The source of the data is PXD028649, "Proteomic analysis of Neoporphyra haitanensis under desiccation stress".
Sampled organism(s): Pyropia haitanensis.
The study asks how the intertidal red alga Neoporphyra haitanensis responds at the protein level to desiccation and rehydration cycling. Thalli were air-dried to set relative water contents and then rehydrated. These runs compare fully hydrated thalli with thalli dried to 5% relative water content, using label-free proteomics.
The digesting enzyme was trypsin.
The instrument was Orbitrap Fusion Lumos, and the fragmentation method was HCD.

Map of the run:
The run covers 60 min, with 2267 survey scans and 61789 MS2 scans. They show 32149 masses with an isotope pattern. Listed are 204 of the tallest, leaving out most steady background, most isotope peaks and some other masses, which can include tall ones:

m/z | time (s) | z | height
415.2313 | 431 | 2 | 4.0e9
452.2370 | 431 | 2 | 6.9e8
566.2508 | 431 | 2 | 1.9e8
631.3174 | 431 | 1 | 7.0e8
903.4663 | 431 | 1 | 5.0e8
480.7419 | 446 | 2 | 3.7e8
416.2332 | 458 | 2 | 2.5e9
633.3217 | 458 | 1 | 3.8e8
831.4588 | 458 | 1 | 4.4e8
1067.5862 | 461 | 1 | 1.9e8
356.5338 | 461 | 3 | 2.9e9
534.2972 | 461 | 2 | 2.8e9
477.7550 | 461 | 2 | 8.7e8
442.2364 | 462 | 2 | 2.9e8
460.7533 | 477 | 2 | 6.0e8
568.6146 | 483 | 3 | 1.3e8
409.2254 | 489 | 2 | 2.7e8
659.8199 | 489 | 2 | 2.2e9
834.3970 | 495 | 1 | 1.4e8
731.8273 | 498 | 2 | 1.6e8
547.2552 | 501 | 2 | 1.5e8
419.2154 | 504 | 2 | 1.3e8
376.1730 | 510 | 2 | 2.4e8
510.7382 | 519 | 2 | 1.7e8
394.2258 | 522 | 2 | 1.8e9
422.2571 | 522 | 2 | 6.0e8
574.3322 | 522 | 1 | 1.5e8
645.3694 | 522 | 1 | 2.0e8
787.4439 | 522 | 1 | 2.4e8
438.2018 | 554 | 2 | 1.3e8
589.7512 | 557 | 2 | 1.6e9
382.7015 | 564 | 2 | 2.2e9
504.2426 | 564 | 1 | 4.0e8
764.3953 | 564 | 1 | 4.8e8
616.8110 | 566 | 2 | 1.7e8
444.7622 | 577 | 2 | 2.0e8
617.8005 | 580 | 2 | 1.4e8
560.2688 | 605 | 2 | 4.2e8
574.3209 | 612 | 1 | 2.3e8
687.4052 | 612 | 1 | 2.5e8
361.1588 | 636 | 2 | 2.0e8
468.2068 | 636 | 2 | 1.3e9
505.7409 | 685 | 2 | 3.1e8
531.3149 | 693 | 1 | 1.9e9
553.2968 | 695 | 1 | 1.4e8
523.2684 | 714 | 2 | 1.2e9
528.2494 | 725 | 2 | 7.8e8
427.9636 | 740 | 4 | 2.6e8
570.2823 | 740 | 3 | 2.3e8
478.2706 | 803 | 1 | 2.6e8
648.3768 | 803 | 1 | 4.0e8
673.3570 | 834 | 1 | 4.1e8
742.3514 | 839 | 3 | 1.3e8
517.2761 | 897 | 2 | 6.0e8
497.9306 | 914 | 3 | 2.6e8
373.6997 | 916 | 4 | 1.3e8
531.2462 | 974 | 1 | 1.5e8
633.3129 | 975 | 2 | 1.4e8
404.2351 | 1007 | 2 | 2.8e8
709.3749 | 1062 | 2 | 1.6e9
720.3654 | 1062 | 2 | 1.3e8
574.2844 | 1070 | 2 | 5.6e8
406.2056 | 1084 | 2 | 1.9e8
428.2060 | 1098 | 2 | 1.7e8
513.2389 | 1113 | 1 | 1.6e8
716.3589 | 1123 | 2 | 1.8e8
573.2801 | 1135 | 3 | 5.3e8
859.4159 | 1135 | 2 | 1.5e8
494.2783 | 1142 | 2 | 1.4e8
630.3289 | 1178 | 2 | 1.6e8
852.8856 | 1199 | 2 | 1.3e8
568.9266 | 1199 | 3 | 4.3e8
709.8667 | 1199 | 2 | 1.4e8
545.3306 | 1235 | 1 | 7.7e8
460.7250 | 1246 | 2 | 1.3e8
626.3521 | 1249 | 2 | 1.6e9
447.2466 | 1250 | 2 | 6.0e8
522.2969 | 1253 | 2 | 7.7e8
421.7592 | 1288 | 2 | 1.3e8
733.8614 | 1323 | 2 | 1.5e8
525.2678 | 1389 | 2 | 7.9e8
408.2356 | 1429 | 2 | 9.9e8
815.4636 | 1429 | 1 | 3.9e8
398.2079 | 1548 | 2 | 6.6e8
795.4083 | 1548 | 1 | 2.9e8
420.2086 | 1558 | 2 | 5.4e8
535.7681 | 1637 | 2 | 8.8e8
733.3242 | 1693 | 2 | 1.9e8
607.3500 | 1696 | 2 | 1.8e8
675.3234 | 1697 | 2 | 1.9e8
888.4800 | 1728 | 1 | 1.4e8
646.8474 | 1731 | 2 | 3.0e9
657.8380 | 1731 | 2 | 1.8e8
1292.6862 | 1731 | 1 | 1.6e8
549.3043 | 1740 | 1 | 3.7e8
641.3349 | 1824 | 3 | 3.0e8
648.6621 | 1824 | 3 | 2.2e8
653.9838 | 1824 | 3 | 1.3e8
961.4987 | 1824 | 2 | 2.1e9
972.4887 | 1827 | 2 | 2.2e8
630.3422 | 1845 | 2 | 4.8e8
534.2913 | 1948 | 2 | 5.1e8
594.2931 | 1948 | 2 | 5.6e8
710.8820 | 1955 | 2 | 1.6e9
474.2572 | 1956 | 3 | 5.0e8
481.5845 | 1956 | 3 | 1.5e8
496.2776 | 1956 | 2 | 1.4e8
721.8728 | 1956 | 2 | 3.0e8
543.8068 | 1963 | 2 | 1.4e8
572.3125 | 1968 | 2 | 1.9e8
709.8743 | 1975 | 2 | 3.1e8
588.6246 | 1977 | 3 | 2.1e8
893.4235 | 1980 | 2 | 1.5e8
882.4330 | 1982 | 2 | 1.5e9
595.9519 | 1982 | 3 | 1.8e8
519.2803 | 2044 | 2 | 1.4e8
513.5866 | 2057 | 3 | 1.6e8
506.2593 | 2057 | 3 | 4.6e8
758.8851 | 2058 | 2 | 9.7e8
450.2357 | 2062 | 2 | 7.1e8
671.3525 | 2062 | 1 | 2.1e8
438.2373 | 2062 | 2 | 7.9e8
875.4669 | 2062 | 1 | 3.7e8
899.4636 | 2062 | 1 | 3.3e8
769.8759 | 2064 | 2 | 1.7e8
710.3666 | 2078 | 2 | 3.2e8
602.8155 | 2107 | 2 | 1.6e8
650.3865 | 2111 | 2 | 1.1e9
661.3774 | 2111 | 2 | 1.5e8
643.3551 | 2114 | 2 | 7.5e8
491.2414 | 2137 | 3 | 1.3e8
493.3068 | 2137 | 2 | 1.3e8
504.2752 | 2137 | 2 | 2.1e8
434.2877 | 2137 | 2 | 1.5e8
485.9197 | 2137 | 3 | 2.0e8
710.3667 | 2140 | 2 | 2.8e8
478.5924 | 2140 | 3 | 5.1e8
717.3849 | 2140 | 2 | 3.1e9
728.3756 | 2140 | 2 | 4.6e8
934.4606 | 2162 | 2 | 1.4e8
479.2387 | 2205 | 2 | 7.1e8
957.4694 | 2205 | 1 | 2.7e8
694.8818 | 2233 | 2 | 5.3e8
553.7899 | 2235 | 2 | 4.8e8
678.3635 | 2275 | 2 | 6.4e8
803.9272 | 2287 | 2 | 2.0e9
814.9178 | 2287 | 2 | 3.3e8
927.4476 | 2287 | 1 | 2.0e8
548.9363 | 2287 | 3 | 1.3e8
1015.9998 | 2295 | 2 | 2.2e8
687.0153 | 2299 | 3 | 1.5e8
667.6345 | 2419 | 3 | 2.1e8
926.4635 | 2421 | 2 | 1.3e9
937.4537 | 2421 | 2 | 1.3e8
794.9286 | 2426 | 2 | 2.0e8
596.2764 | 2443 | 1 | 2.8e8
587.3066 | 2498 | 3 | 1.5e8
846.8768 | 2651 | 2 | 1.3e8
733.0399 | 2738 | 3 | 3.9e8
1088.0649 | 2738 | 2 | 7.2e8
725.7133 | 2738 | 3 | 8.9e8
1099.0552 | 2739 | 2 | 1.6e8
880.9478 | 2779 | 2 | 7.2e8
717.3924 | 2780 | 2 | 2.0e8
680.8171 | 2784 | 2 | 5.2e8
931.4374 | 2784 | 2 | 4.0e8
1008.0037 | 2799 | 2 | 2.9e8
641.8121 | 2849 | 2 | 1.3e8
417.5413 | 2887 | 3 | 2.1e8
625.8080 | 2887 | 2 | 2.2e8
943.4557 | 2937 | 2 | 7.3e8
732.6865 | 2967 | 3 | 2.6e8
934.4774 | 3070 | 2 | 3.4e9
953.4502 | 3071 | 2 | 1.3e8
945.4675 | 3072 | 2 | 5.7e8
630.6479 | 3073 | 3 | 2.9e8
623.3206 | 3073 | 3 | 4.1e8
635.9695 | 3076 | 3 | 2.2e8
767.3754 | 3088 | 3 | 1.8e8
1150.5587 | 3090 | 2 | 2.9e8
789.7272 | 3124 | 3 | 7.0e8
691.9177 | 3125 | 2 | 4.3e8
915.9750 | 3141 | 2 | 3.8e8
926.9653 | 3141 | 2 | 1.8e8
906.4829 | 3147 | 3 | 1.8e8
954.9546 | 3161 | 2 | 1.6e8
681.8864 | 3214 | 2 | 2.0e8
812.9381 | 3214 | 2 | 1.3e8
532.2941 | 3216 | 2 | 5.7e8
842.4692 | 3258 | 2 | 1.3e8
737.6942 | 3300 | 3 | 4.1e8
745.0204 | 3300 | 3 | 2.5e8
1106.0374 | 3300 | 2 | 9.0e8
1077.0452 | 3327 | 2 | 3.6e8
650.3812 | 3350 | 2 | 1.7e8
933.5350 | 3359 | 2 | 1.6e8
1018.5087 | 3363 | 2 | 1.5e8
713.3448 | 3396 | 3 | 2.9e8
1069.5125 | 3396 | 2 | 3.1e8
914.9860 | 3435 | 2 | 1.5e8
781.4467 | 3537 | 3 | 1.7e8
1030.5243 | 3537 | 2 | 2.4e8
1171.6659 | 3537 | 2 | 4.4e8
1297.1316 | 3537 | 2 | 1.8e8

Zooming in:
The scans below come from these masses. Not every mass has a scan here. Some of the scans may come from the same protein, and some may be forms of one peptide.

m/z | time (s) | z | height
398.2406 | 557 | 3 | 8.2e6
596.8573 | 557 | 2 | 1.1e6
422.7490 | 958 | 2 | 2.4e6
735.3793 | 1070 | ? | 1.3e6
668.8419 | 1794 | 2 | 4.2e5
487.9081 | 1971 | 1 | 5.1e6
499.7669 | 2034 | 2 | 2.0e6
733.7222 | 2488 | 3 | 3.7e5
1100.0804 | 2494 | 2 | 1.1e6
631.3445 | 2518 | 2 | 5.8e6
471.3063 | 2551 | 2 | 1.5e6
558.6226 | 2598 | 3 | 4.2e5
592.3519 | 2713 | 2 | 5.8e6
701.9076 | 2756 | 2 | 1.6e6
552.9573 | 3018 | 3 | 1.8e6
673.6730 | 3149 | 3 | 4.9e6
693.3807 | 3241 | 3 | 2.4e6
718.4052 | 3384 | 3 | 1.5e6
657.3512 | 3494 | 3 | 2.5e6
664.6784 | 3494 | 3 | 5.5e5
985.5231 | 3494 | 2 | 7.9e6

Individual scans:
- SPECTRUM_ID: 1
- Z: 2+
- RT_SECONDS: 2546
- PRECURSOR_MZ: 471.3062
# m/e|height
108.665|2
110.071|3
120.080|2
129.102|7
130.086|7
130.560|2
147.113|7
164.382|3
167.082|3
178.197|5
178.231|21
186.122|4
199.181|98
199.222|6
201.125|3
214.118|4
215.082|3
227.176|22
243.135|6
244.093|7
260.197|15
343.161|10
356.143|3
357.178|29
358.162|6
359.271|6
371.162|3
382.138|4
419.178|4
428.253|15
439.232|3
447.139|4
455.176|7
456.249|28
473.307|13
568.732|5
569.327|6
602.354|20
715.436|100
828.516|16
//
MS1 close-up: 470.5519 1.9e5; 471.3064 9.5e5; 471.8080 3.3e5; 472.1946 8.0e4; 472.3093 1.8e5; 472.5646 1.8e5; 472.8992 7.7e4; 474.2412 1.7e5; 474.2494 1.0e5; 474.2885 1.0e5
Peak identities: 129.102 = y1-H2O, 130.086 = y1-NH3, 147.113 = y1, 186.122 = int(NV-CO), 199.181 = a2, 214.118 = int(NV), 227.176 = b2, 243.135 = int(IE), 244.093 = int(EN), 260.197 = y2, 343.161 = int(ENV), 357.178 = int(IEN), 359.271 = y3, 456.249 = int(IENV), 473.307 = y4, 602.354 = y5, 715.436 = y6, 828.516 = y7
Top candidate: LIIENVLK
Match confidence: 99%
Protein: Ferredoxin-dependent glutamate synthase (gltB, M9PRB3, Pyropia haitanensis)

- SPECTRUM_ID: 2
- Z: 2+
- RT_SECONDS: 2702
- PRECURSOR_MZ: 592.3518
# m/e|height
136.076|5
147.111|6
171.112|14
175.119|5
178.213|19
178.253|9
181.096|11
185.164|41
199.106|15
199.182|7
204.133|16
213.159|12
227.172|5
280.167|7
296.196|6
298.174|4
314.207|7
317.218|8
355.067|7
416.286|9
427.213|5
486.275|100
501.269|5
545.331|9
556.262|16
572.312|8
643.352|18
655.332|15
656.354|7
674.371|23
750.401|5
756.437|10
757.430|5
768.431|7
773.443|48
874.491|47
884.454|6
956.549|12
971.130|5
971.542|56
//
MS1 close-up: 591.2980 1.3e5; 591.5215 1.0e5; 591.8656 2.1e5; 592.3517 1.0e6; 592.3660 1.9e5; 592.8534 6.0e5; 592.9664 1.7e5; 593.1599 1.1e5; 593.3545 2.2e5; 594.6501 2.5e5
Peak identities: 147.111 = y1, 171.112 = int(LG), 181.096 = int(PT-H2O), 185.164 = a2, 199.106 = int(PT), 204.133 = y2, 213.159 = b2, 280.167 = int(VPT-H2O), 298.174 = int(VPT), 317.218 = y3, 416.286 = y4, 486.275 = y9^2+, 545.331 = y5, 556.262 = int(PTVEE), 655.332 = int(PTVEEV), 656.354 = y6-H2O, 674.371 = y6, 750.401 = b7-H2O, 773.443 = y7, 874.491 = y8, 971.542 = y9
Top candidate: LVPTVEEVLGK
Match confidence: 99%
Protein: Ferredoxin-dependent glutamate synthase (gltB, M9PRB3, Pyropia haitanensis)

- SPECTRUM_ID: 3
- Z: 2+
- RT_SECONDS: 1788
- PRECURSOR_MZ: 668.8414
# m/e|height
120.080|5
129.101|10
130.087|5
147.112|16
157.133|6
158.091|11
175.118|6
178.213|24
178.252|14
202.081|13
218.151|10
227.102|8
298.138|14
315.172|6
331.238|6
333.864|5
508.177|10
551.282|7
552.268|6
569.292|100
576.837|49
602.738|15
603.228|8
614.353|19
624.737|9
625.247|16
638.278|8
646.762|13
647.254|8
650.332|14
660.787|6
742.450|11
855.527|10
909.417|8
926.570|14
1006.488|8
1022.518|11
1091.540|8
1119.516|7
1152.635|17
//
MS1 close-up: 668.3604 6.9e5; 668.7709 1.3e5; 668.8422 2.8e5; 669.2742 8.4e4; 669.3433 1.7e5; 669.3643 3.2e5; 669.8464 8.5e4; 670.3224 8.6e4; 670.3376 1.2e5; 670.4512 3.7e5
Peak identities: 129.101 = y1-H2O, 130.087 = y1-NH3, 147.112 = y1, 202.081 = b2, 218.151 = y2, 298.138 = b3-NH3, 315.172 = b3, 331.238 = y3, 909.417 = y8, 1022.518 = y9, 1091.540 = a10, 1119.516 = b10
Top candidate: SNLLDDQPTLAK with a sodium ion in place of a proton (+21.982 Da); the site is not settled
Match confidence: 90%
Protein: Ferredoxin-dependent glutamate synthase (gltB, M9PRB3, Pyropia haitanensis)

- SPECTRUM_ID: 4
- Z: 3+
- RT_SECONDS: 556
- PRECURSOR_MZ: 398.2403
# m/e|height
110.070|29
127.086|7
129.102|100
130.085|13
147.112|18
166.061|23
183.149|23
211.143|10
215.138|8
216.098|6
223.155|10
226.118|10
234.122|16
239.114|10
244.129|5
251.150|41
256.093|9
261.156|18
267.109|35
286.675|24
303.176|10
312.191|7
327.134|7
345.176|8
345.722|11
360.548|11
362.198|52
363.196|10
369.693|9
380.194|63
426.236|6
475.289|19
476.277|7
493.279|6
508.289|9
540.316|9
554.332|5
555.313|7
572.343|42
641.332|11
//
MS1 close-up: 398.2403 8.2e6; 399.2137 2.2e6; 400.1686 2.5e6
Peak identities: 110.070 = H immonium, 129.102 = y1-H2O, 130.085 = y1-NH3, 147.112 = y1, 183.149 = int(PI-CO), 211.143 = int(PI), 215.138 = int(IT), 216.098 = int(TN), 223.155 = a2, 239.114 = int(HE-CO), 244.129 = y2-NH3, 251.150 = b2, 261.156 = y2, 267.109 = int(HE), 286.675 = y5^2+, 312.191 = int(PIT), 345.176 = y3-NH3, 360.548 = y9^3+, 380.194 = b3, 426.236 = int(PITN), 475.289 = y4, 493.279 = b4, 508.289 = int(HELK), 540.316 = y9^2+, 554.332 = y5-H2O, 555.313 = y5-NH3, 572.343 = y5
Top candidate: IHELKPITNK
Match confidence: 99%
Protein: Ferredoxin-dependent glutamate synthase (gltB, M9PRB3, Pyropia haitanensis)

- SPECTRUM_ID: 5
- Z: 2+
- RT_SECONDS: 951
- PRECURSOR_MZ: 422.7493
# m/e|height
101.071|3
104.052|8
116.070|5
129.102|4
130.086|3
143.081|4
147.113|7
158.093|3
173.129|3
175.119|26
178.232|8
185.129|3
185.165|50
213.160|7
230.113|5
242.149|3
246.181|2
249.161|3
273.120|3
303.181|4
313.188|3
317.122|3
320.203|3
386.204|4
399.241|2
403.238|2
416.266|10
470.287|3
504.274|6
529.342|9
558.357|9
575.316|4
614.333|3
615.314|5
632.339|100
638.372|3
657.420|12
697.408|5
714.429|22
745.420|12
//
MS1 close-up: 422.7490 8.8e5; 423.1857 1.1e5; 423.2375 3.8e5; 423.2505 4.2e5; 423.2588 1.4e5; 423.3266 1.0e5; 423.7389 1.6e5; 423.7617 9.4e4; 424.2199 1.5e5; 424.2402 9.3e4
Peak identities: 158.093 = y1-NH3, 175.119 = y1, 185.165 = a2, 213.160 = b2, 230.113 = int(GAT), 242.149 = int(IGA), 273.120 = y2-NH3, 386.204 = y3-NH3, 504.274 = y4, 575.316 = y5, 614.333 = y6-H2O, 615.314 = y6-NH3, 632.339 = y6, 745.420 = y7
Top candidate: VIGATLDR
Match confidence: 95%
Protein: Ferredoxin-dependent glutamate synthase (gltB, M9PRB3, Pyropia haitanensis)

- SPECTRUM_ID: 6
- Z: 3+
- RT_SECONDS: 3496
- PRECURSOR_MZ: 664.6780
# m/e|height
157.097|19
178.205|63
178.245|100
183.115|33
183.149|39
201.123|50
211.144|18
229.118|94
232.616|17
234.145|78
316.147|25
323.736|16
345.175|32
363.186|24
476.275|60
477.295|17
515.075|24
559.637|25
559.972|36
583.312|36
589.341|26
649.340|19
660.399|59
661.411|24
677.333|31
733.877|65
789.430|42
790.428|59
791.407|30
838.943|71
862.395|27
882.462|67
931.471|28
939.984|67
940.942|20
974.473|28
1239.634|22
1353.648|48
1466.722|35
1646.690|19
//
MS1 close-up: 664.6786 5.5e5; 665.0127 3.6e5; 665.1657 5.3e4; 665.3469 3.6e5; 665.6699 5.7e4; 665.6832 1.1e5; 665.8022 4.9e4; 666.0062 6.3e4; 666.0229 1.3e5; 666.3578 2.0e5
Peak identities: 183.149 = int(PI-CO), 201.123 = a2, 211.144 = int(PI), 229.118 = b2, 234.145 = y2, 316.147 = b3, 345.175 = y3-H2O, 363.186 = y3, 476.275 = y4, 660.399 = y6, 677.333 = y12^2+, 733.877 = y13^2+, 789.430 = y7, 790.428 = y14^2+, 838.943 = y15^2+, 882.462 = b8, 931.471 = y17-NH3^2+, 939.984 = y17^2+, 1353.648 = y12, 1466.722 = y13
Top candidate: LDSPIINEGELEAIIESK with a sodium ion in place of a proton (+21.982 Da); the site is not settled
Match confidence: 90%
Protein: Ferredoxin-dependent glutamate synthase (gltB, M9PRB3, Pyropia haitanensis)

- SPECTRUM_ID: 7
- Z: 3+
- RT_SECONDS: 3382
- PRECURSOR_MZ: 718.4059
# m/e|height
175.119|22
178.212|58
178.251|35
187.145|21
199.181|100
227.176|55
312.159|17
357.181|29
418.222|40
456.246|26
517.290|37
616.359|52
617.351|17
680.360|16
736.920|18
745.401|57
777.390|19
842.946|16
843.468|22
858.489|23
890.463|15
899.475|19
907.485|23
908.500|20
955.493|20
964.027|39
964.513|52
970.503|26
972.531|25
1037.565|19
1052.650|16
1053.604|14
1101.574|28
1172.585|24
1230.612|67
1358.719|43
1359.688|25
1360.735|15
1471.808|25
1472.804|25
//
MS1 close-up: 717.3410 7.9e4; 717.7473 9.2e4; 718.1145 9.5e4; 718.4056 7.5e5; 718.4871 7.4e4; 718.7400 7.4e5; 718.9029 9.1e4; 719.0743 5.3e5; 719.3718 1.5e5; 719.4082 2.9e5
Against scan 1, this peptide measures about 1211.60 Da heavier. Shared peaks include scan 1's b2. Moved by the same mass: scan 1's y1 to 1358.719 (y11 here), y2 to 1471.808 (y12 here).
Peak identities: 175.119 = y1, 199.181 = a2, 227.176 = b2, 357.181 = int(IEN), 418.222 = y3, 456.246 = int(IENV), 517.290 = y4, 616.359 = y5, 745.401 = y6, 842.946 = y14^2+, 858.489 = y7, 907.485 = y15^2+, 955.493 = y8-NH3, 964.027 = y16^2+, 972.531 = y8, 1052.650 = b9, 1101.574 = y9, 1230.612 = y10, 1358.719 = y11, 1471.808 = y12, 1472.804 = y12 13C
Top candidate: LIIENVLKEENLEVVGWR
Match confidence: 99%
Protein: Ferredoxin-dependent glutamate synthase (gltB, M9PRB3, Pyropia haitanensis)

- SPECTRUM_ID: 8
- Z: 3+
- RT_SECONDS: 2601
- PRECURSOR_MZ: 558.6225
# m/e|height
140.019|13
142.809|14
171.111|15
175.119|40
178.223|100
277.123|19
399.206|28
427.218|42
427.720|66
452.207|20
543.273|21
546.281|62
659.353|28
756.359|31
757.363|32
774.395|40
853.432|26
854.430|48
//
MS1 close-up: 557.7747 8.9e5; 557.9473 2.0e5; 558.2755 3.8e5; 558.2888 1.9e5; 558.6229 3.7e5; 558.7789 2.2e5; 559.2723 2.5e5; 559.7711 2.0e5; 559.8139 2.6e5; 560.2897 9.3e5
Peak identities: 171.111 = b2, 175.119 = y1, 399.206 = y3, 546.281 = y4, 659.353 = y5, 757.363 = y6-NH3, 774.395 = y6
Top candidate: LGPGQM(+15.99)ISVDIFSHR as its M+1 isotope
Match confidence: 90%
Protein: Ferredoxin-dependent glutamate synthase (gltB, M9PRB3, Pyropia haitanensis)

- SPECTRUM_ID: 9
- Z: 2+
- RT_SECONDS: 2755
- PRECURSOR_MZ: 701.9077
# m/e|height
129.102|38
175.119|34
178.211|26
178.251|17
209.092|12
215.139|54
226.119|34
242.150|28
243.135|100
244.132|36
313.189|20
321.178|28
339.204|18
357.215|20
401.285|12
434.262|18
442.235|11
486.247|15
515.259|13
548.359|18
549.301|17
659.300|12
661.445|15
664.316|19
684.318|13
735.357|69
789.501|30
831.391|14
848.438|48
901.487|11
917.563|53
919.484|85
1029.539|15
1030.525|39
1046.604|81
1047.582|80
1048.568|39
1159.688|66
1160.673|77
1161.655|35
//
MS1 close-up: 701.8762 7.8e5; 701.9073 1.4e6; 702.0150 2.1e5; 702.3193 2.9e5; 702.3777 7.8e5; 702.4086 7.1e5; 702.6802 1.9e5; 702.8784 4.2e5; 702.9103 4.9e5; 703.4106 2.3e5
Peak identities: 175.119 = y1, 226.119 = b2-H2O, 244.132 = b2, 339.204 = b3-H2O, 357.215 = b3, 401.285 = y3, 548.359 = y4, 549.301 = b9-H2O^2+, 661.445 = y5, 789.501 = y6, 917.563 = y7, 1046.604 = y8, 1159.688 = y9
Top candidate: DKLEQQLFLIR
Match confidence: 99%
Protein: Ferredoxin-dependent glutamate synthase (gltB, M9PRB3, Pyropia haitanensis)
Probable co-eluting peptide: LEIQAIADDISSK, charge 2, m/z 701.88; its peaks: 243.135 = b2, 321.178 = y3, 434.262 = y4, 664.316 = y6, 735.357 = y7, 848.438 = y8

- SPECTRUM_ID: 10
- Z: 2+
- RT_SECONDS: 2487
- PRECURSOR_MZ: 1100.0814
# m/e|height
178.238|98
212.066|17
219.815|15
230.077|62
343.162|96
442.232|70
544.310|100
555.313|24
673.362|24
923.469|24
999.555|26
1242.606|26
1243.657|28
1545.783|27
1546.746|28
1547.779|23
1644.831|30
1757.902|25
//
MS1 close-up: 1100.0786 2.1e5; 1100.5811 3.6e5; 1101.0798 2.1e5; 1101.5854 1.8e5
Peak identities: 212.066 = b2-H2O, 230.077 = b2, 343.162 = b3, 442.232 = b4, 544.310 = y5, 555.313 = b5, 673.362 = y6, 999.555 = y9, 1545.783 = y15, 1644.831 = y16, 1757.902 = y17
Top candidate: DNIVIVSSESGVVQVEPSNVK
Match confidence: 90%
Protein: Ferredoxin-dependent glutamate synthase (gltB, M9PRB3, Pyropia haitanensis)

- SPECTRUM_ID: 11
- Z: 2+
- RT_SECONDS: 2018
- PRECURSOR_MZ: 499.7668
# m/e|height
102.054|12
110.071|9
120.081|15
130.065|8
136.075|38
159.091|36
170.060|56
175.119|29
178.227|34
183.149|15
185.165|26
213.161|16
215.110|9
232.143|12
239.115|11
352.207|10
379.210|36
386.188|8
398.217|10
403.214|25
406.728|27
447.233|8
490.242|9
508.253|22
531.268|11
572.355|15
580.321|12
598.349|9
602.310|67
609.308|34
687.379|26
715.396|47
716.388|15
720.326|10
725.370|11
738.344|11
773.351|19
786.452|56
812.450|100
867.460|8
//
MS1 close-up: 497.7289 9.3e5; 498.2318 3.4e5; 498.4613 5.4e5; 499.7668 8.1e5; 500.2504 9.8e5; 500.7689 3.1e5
Peak identities: 159.091 = W immonium, 175.119 = y1, 379.210 = b3-H2O, 386.188 = y3-NH3, 398.217 = y7-NH3^2+, 403.214 = y3, 406.728 = y7^2+, 531.268 = y4, 602.310 = y5, 715.396 = y6, 812.450 = y7
Top candidate: WPLAQPMR
Match confidence: 98%
Protein: Ferredoxin-dependent glutamate synthase (gltB, M9PRB3, Pyropia haitanensis)

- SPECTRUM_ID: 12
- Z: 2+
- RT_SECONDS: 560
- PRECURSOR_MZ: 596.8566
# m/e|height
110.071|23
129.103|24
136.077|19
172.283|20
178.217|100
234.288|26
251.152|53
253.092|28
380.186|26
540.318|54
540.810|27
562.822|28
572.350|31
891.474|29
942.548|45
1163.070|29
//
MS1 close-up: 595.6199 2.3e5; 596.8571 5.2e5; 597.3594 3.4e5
Same neutral mass as scan 4, in a different charge state and at about the same time. Recurring here: scan 4's b2, b3, y5 and y9^2+.
Peak identities: 110.071 = H immonium, 129.103 = y1-H2O, 251.152 = b2, 380.186 = b3, 540.318 = y9^2+, 572.350 = y5, 942.548 = y8
Top candidate: IHELKPITNK
Match confidence: 90%
Protein: Ferredoxin-dependent glutamate synthase (gltB, M9PRB3, Pyropia haitanensis)

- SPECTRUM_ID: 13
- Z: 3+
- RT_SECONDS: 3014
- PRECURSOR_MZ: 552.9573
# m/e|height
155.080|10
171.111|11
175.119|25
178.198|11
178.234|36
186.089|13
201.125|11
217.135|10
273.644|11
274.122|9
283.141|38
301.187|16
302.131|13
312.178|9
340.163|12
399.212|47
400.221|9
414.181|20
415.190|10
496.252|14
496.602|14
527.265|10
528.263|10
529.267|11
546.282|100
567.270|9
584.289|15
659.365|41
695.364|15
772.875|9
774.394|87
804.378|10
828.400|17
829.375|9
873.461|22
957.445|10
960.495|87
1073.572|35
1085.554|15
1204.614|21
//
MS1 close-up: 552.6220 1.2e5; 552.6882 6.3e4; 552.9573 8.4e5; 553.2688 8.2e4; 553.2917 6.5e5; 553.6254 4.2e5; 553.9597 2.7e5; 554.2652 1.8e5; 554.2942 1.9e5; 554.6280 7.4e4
Peak identities: 155.080 = int(GP), 171.111 = b2, 175.119 = y1, 186.089 = int(GQ), 201.125 = int(IS), 273.644 = y4^2+, 283.141 = int(PGQ), 312.178 = y2, 340.163 = int(GPGQ), 399.212 = y3, 414.181 = int(PGQM), 496.252 = y13^3+, 527.265 = int(PGQMI), 528.263 = y4-H2O, 546.282 = y4, 567.270 = b6-NH3, 584.289 = b6, 659.365 = y5, 695.364 = y12^2+, 774.394 = y6, 873.461 = y7, 960.495 = y8, 1073.572 = y9, 1204.614 = y10
Top candidate: LGPGQMISVDIFSHR
Match confidence: 99%
Protein: Ferredoxin-dependent glutamate synthase (gltB, M9PRB3, Pyropia haitanensis)

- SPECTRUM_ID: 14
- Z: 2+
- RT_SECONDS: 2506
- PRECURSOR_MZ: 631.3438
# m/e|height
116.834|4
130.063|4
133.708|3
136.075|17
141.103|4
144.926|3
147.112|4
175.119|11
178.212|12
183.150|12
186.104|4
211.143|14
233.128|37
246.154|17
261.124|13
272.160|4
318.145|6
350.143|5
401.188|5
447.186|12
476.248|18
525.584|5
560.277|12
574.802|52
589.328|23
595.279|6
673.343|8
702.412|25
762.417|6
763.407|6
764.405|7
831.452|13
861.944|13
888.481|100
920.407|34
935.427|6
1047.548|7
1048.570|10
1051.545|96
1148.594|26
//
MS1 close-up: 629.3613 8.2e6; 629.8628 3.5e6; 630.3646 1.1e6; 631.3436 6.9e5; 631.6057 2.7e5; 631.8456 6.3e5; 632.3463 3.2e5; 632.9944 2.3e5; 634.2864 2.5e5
Peak identities: 136.075 = Y immonium, 175.119 = y1, 183.150 = a2, 211.143 = b2, 233.128 = int(PY-CO), 246.154 = y2, 261.124 = int(PY), 318.145 = int(PYG), 447.186 = int(PYGE), 476.248 = y4, 560.277 = b5, 574.802 = y10^2+, 589.328 = y5, 673.343 = b6, 702.412 = y6, 831.452 = y7, 888.481 = y8, 1051.545 = y9, 1148.594 = y10
Top candidate: IPYGELLTEAR
Match confidence: 99%
Protein: Ferredoxin-dependent glutamate synthase (gltB, M9PRB3, Pyropia haitanensis)

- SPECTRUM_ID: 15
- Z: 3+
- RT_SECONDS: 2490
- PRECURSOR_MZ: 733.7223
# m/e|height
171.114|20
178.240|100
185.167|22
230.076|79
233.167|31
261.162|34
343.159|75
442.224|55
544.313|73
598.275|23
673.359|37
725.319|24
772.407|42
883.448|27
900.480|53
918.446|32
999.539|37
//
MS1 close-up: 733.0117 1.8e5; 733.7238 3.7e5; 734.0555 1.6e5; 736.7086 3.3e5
The same neutral mass as scan 10, at another charge and at about the same time. The peaks in common include scan 10's b2, b3, b4, y5, y6 and y9.
Peak identities: 230.076 = b2, 343.159 = b3, 442.224 = b4, 544.313 = y5, 673.359 = y6, 772.407 = y7, 883.448 = y8-NH3, 900.480 = y8, 999.539 = y9
Top candidate: DNIVIVSSESGVVQVEPSNVK
Match confidence: 90%
Protein: Ferredoxin-dependent glutamate synthase (gltB, M9PRB3, Pyropia haitanensis)

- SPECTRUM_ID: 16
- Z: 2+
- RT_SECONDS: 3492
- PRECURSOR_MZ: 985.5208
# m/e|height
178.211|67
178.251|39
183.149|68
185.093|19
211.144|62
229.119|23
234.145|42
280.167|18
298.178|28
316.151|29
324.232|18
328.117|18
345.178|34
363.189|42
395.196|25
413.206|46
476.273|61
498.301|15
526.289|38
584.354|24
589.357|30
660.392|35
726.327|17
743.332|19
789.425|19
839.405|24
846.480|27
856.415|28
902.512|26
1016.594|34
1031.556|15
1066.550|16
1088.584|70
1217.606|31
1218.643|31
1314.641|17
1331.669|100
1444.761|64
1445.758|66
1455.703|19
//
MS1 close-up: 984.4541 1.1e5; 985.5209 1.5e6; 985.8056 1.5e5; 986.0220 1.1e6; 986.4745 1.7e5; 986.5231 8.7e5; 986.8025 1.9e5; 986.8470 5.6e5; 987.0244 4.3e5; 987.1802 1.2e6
Against scan 6, the neutral mass is about 21.99 Da lighter. Shared peaks include scan 6's b2, b3, y2, y3, y4, y6 and y7. Shifted by that mass: scan 6's y12 to 1331.669, y13 to 1444.761.
Peak identities: 183.149 = int(PI-CO), 185.093 = int(SP), 211.144 = int(PI), 229.119 = b2, 234.145 = y2, 280.167 = int(SPI-H2O), 298.178 = int(SPI), 316.151 = b3, 345.178 = y3-H2O, 363.189 = y3, 395.196 = b4-H2O, 413.206 = b4, 476.273 = y4, 526.289 = b5, 589.357 = y5, 660.392 = y6, 789.425 = y7, 902.512 = y8, 1031.556 = y9, 1088.584 = y10, 1217.606 = y11, 1314.641 = y12-NH3, 1331.669 = y12, 1444.761 = y13, 1445.758 = y13 13C
Top candidate: LDSPIINEGELEAIIESK
Match confidence: 99%
Protein: Ferredoxin-dependent glutamate synthase (gltB, M9PRB3, Pyropia haitanensis)

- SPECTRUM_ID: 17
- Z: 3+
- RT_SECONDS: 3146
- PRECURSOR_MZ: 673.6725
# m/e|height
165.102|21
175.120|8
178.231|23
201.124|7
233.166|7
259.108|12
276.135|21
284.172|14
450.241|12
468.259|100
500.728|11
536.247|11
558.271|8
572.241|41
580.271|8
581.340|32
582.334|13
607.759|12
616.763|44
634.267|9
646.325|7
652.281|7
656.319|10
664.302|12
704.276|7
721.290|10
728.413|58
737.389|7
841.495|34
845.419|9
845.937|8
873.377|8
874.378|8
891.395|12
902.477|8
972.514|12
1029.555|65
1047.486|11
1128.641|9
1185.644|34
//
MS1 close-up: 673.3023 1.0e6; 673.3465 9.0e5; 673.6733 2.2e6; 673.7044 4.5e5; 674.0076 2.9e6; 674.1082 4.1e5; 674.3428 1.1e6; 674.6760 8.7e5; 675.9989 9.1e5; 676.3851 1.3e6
Peak identities: 201.124 = int(SI), 259.108 = b2-NH3, 276.135 = b2, 284.172 = y2, 450.241 = y4-H2O, 468.259 = y4, 581.340 = y5, 721.290 = b6, 728.413 = y6, 841.495 = y7, 873.377 = b8-H2O, 874.378 = b8-H2O 13C, 891.395 = b8, 1029.555 = y9, 1047.486 = b10, 1128.641 = y10, 1185.644 = y11
Top candidate: FQENDSIGVGMLFLPSHK
Match confidence: 99%
Protein: Ferredoxin-dependent glutamate synthase (gltB, M9PRB3, Pyropia haitanensis)

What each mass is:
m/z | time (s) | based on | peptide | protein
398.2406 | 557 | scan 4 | IHELKPITNK | gltB
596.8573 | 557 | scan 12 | IHELKPITNK | gltB
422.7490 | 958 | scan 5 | VIGATLDR | gltB
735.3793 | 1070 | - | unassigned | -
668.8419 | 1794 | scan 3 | SNLLDDQPTLAK + a sodium ion in place of a proton (+21.982 Da) (site open) | gltB
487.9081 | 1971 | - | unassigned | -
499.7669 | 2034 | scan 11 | WPLAQPMR | gltB
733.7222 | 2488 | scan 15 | DNIVIVSSESGVVQVEPSNVK | gltB
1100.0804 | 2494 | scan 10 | DNIVIVSSESGVVQVEPSNVK | gltB
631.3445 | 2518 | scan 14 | IPYGELLTEAR | gltB
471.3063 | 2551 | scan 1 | LIIENVLK | gltB
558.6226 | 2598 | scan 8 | LGPGQM(+15.99)ISVDIFSHR as its M+1 isotope | gltB
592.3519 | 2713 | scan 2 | LVPTVEEVLGK | gltB
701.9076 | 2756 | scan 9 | DKLEQQLFLIR | gltB
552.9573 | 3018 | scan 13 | LGPGQMISVDIFSHR | gltB
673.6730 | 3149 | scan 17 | FQENDSIGVGMLFLPSHK | gltB
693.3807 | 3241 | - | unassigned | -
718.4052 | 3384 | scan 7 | LIIENVLKEENLEVVGWR | gltB
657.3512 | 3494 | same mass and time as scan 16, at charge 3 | LDSPIINEGELEAIIESK | gltB
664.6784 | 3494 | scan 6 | LDSPIINEGELEAIIESK, carrying a sodium ion in place of a proton (+21.982 Da) at an undetermined site | gltB
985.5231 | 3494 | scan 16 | LDSPIINEGELEAIIESK | gltB

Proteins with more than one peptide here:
- Scans 1, 2, 3, 4, 5, 6, 7, 8, 9, 10, 11, 12, 13, 14, 15, 16 and 17: 13 peptides of Ferredoxin-dependent glutamate synthase (gltB, M9PRB3, Pyropia haitanensis). These scans cover residues 97-114, 120-148, 170-180, 250-257, 291-300, 373-380, 393-413, 418-432, 447-457, 559-570 and 574-591 of its 1536 residues.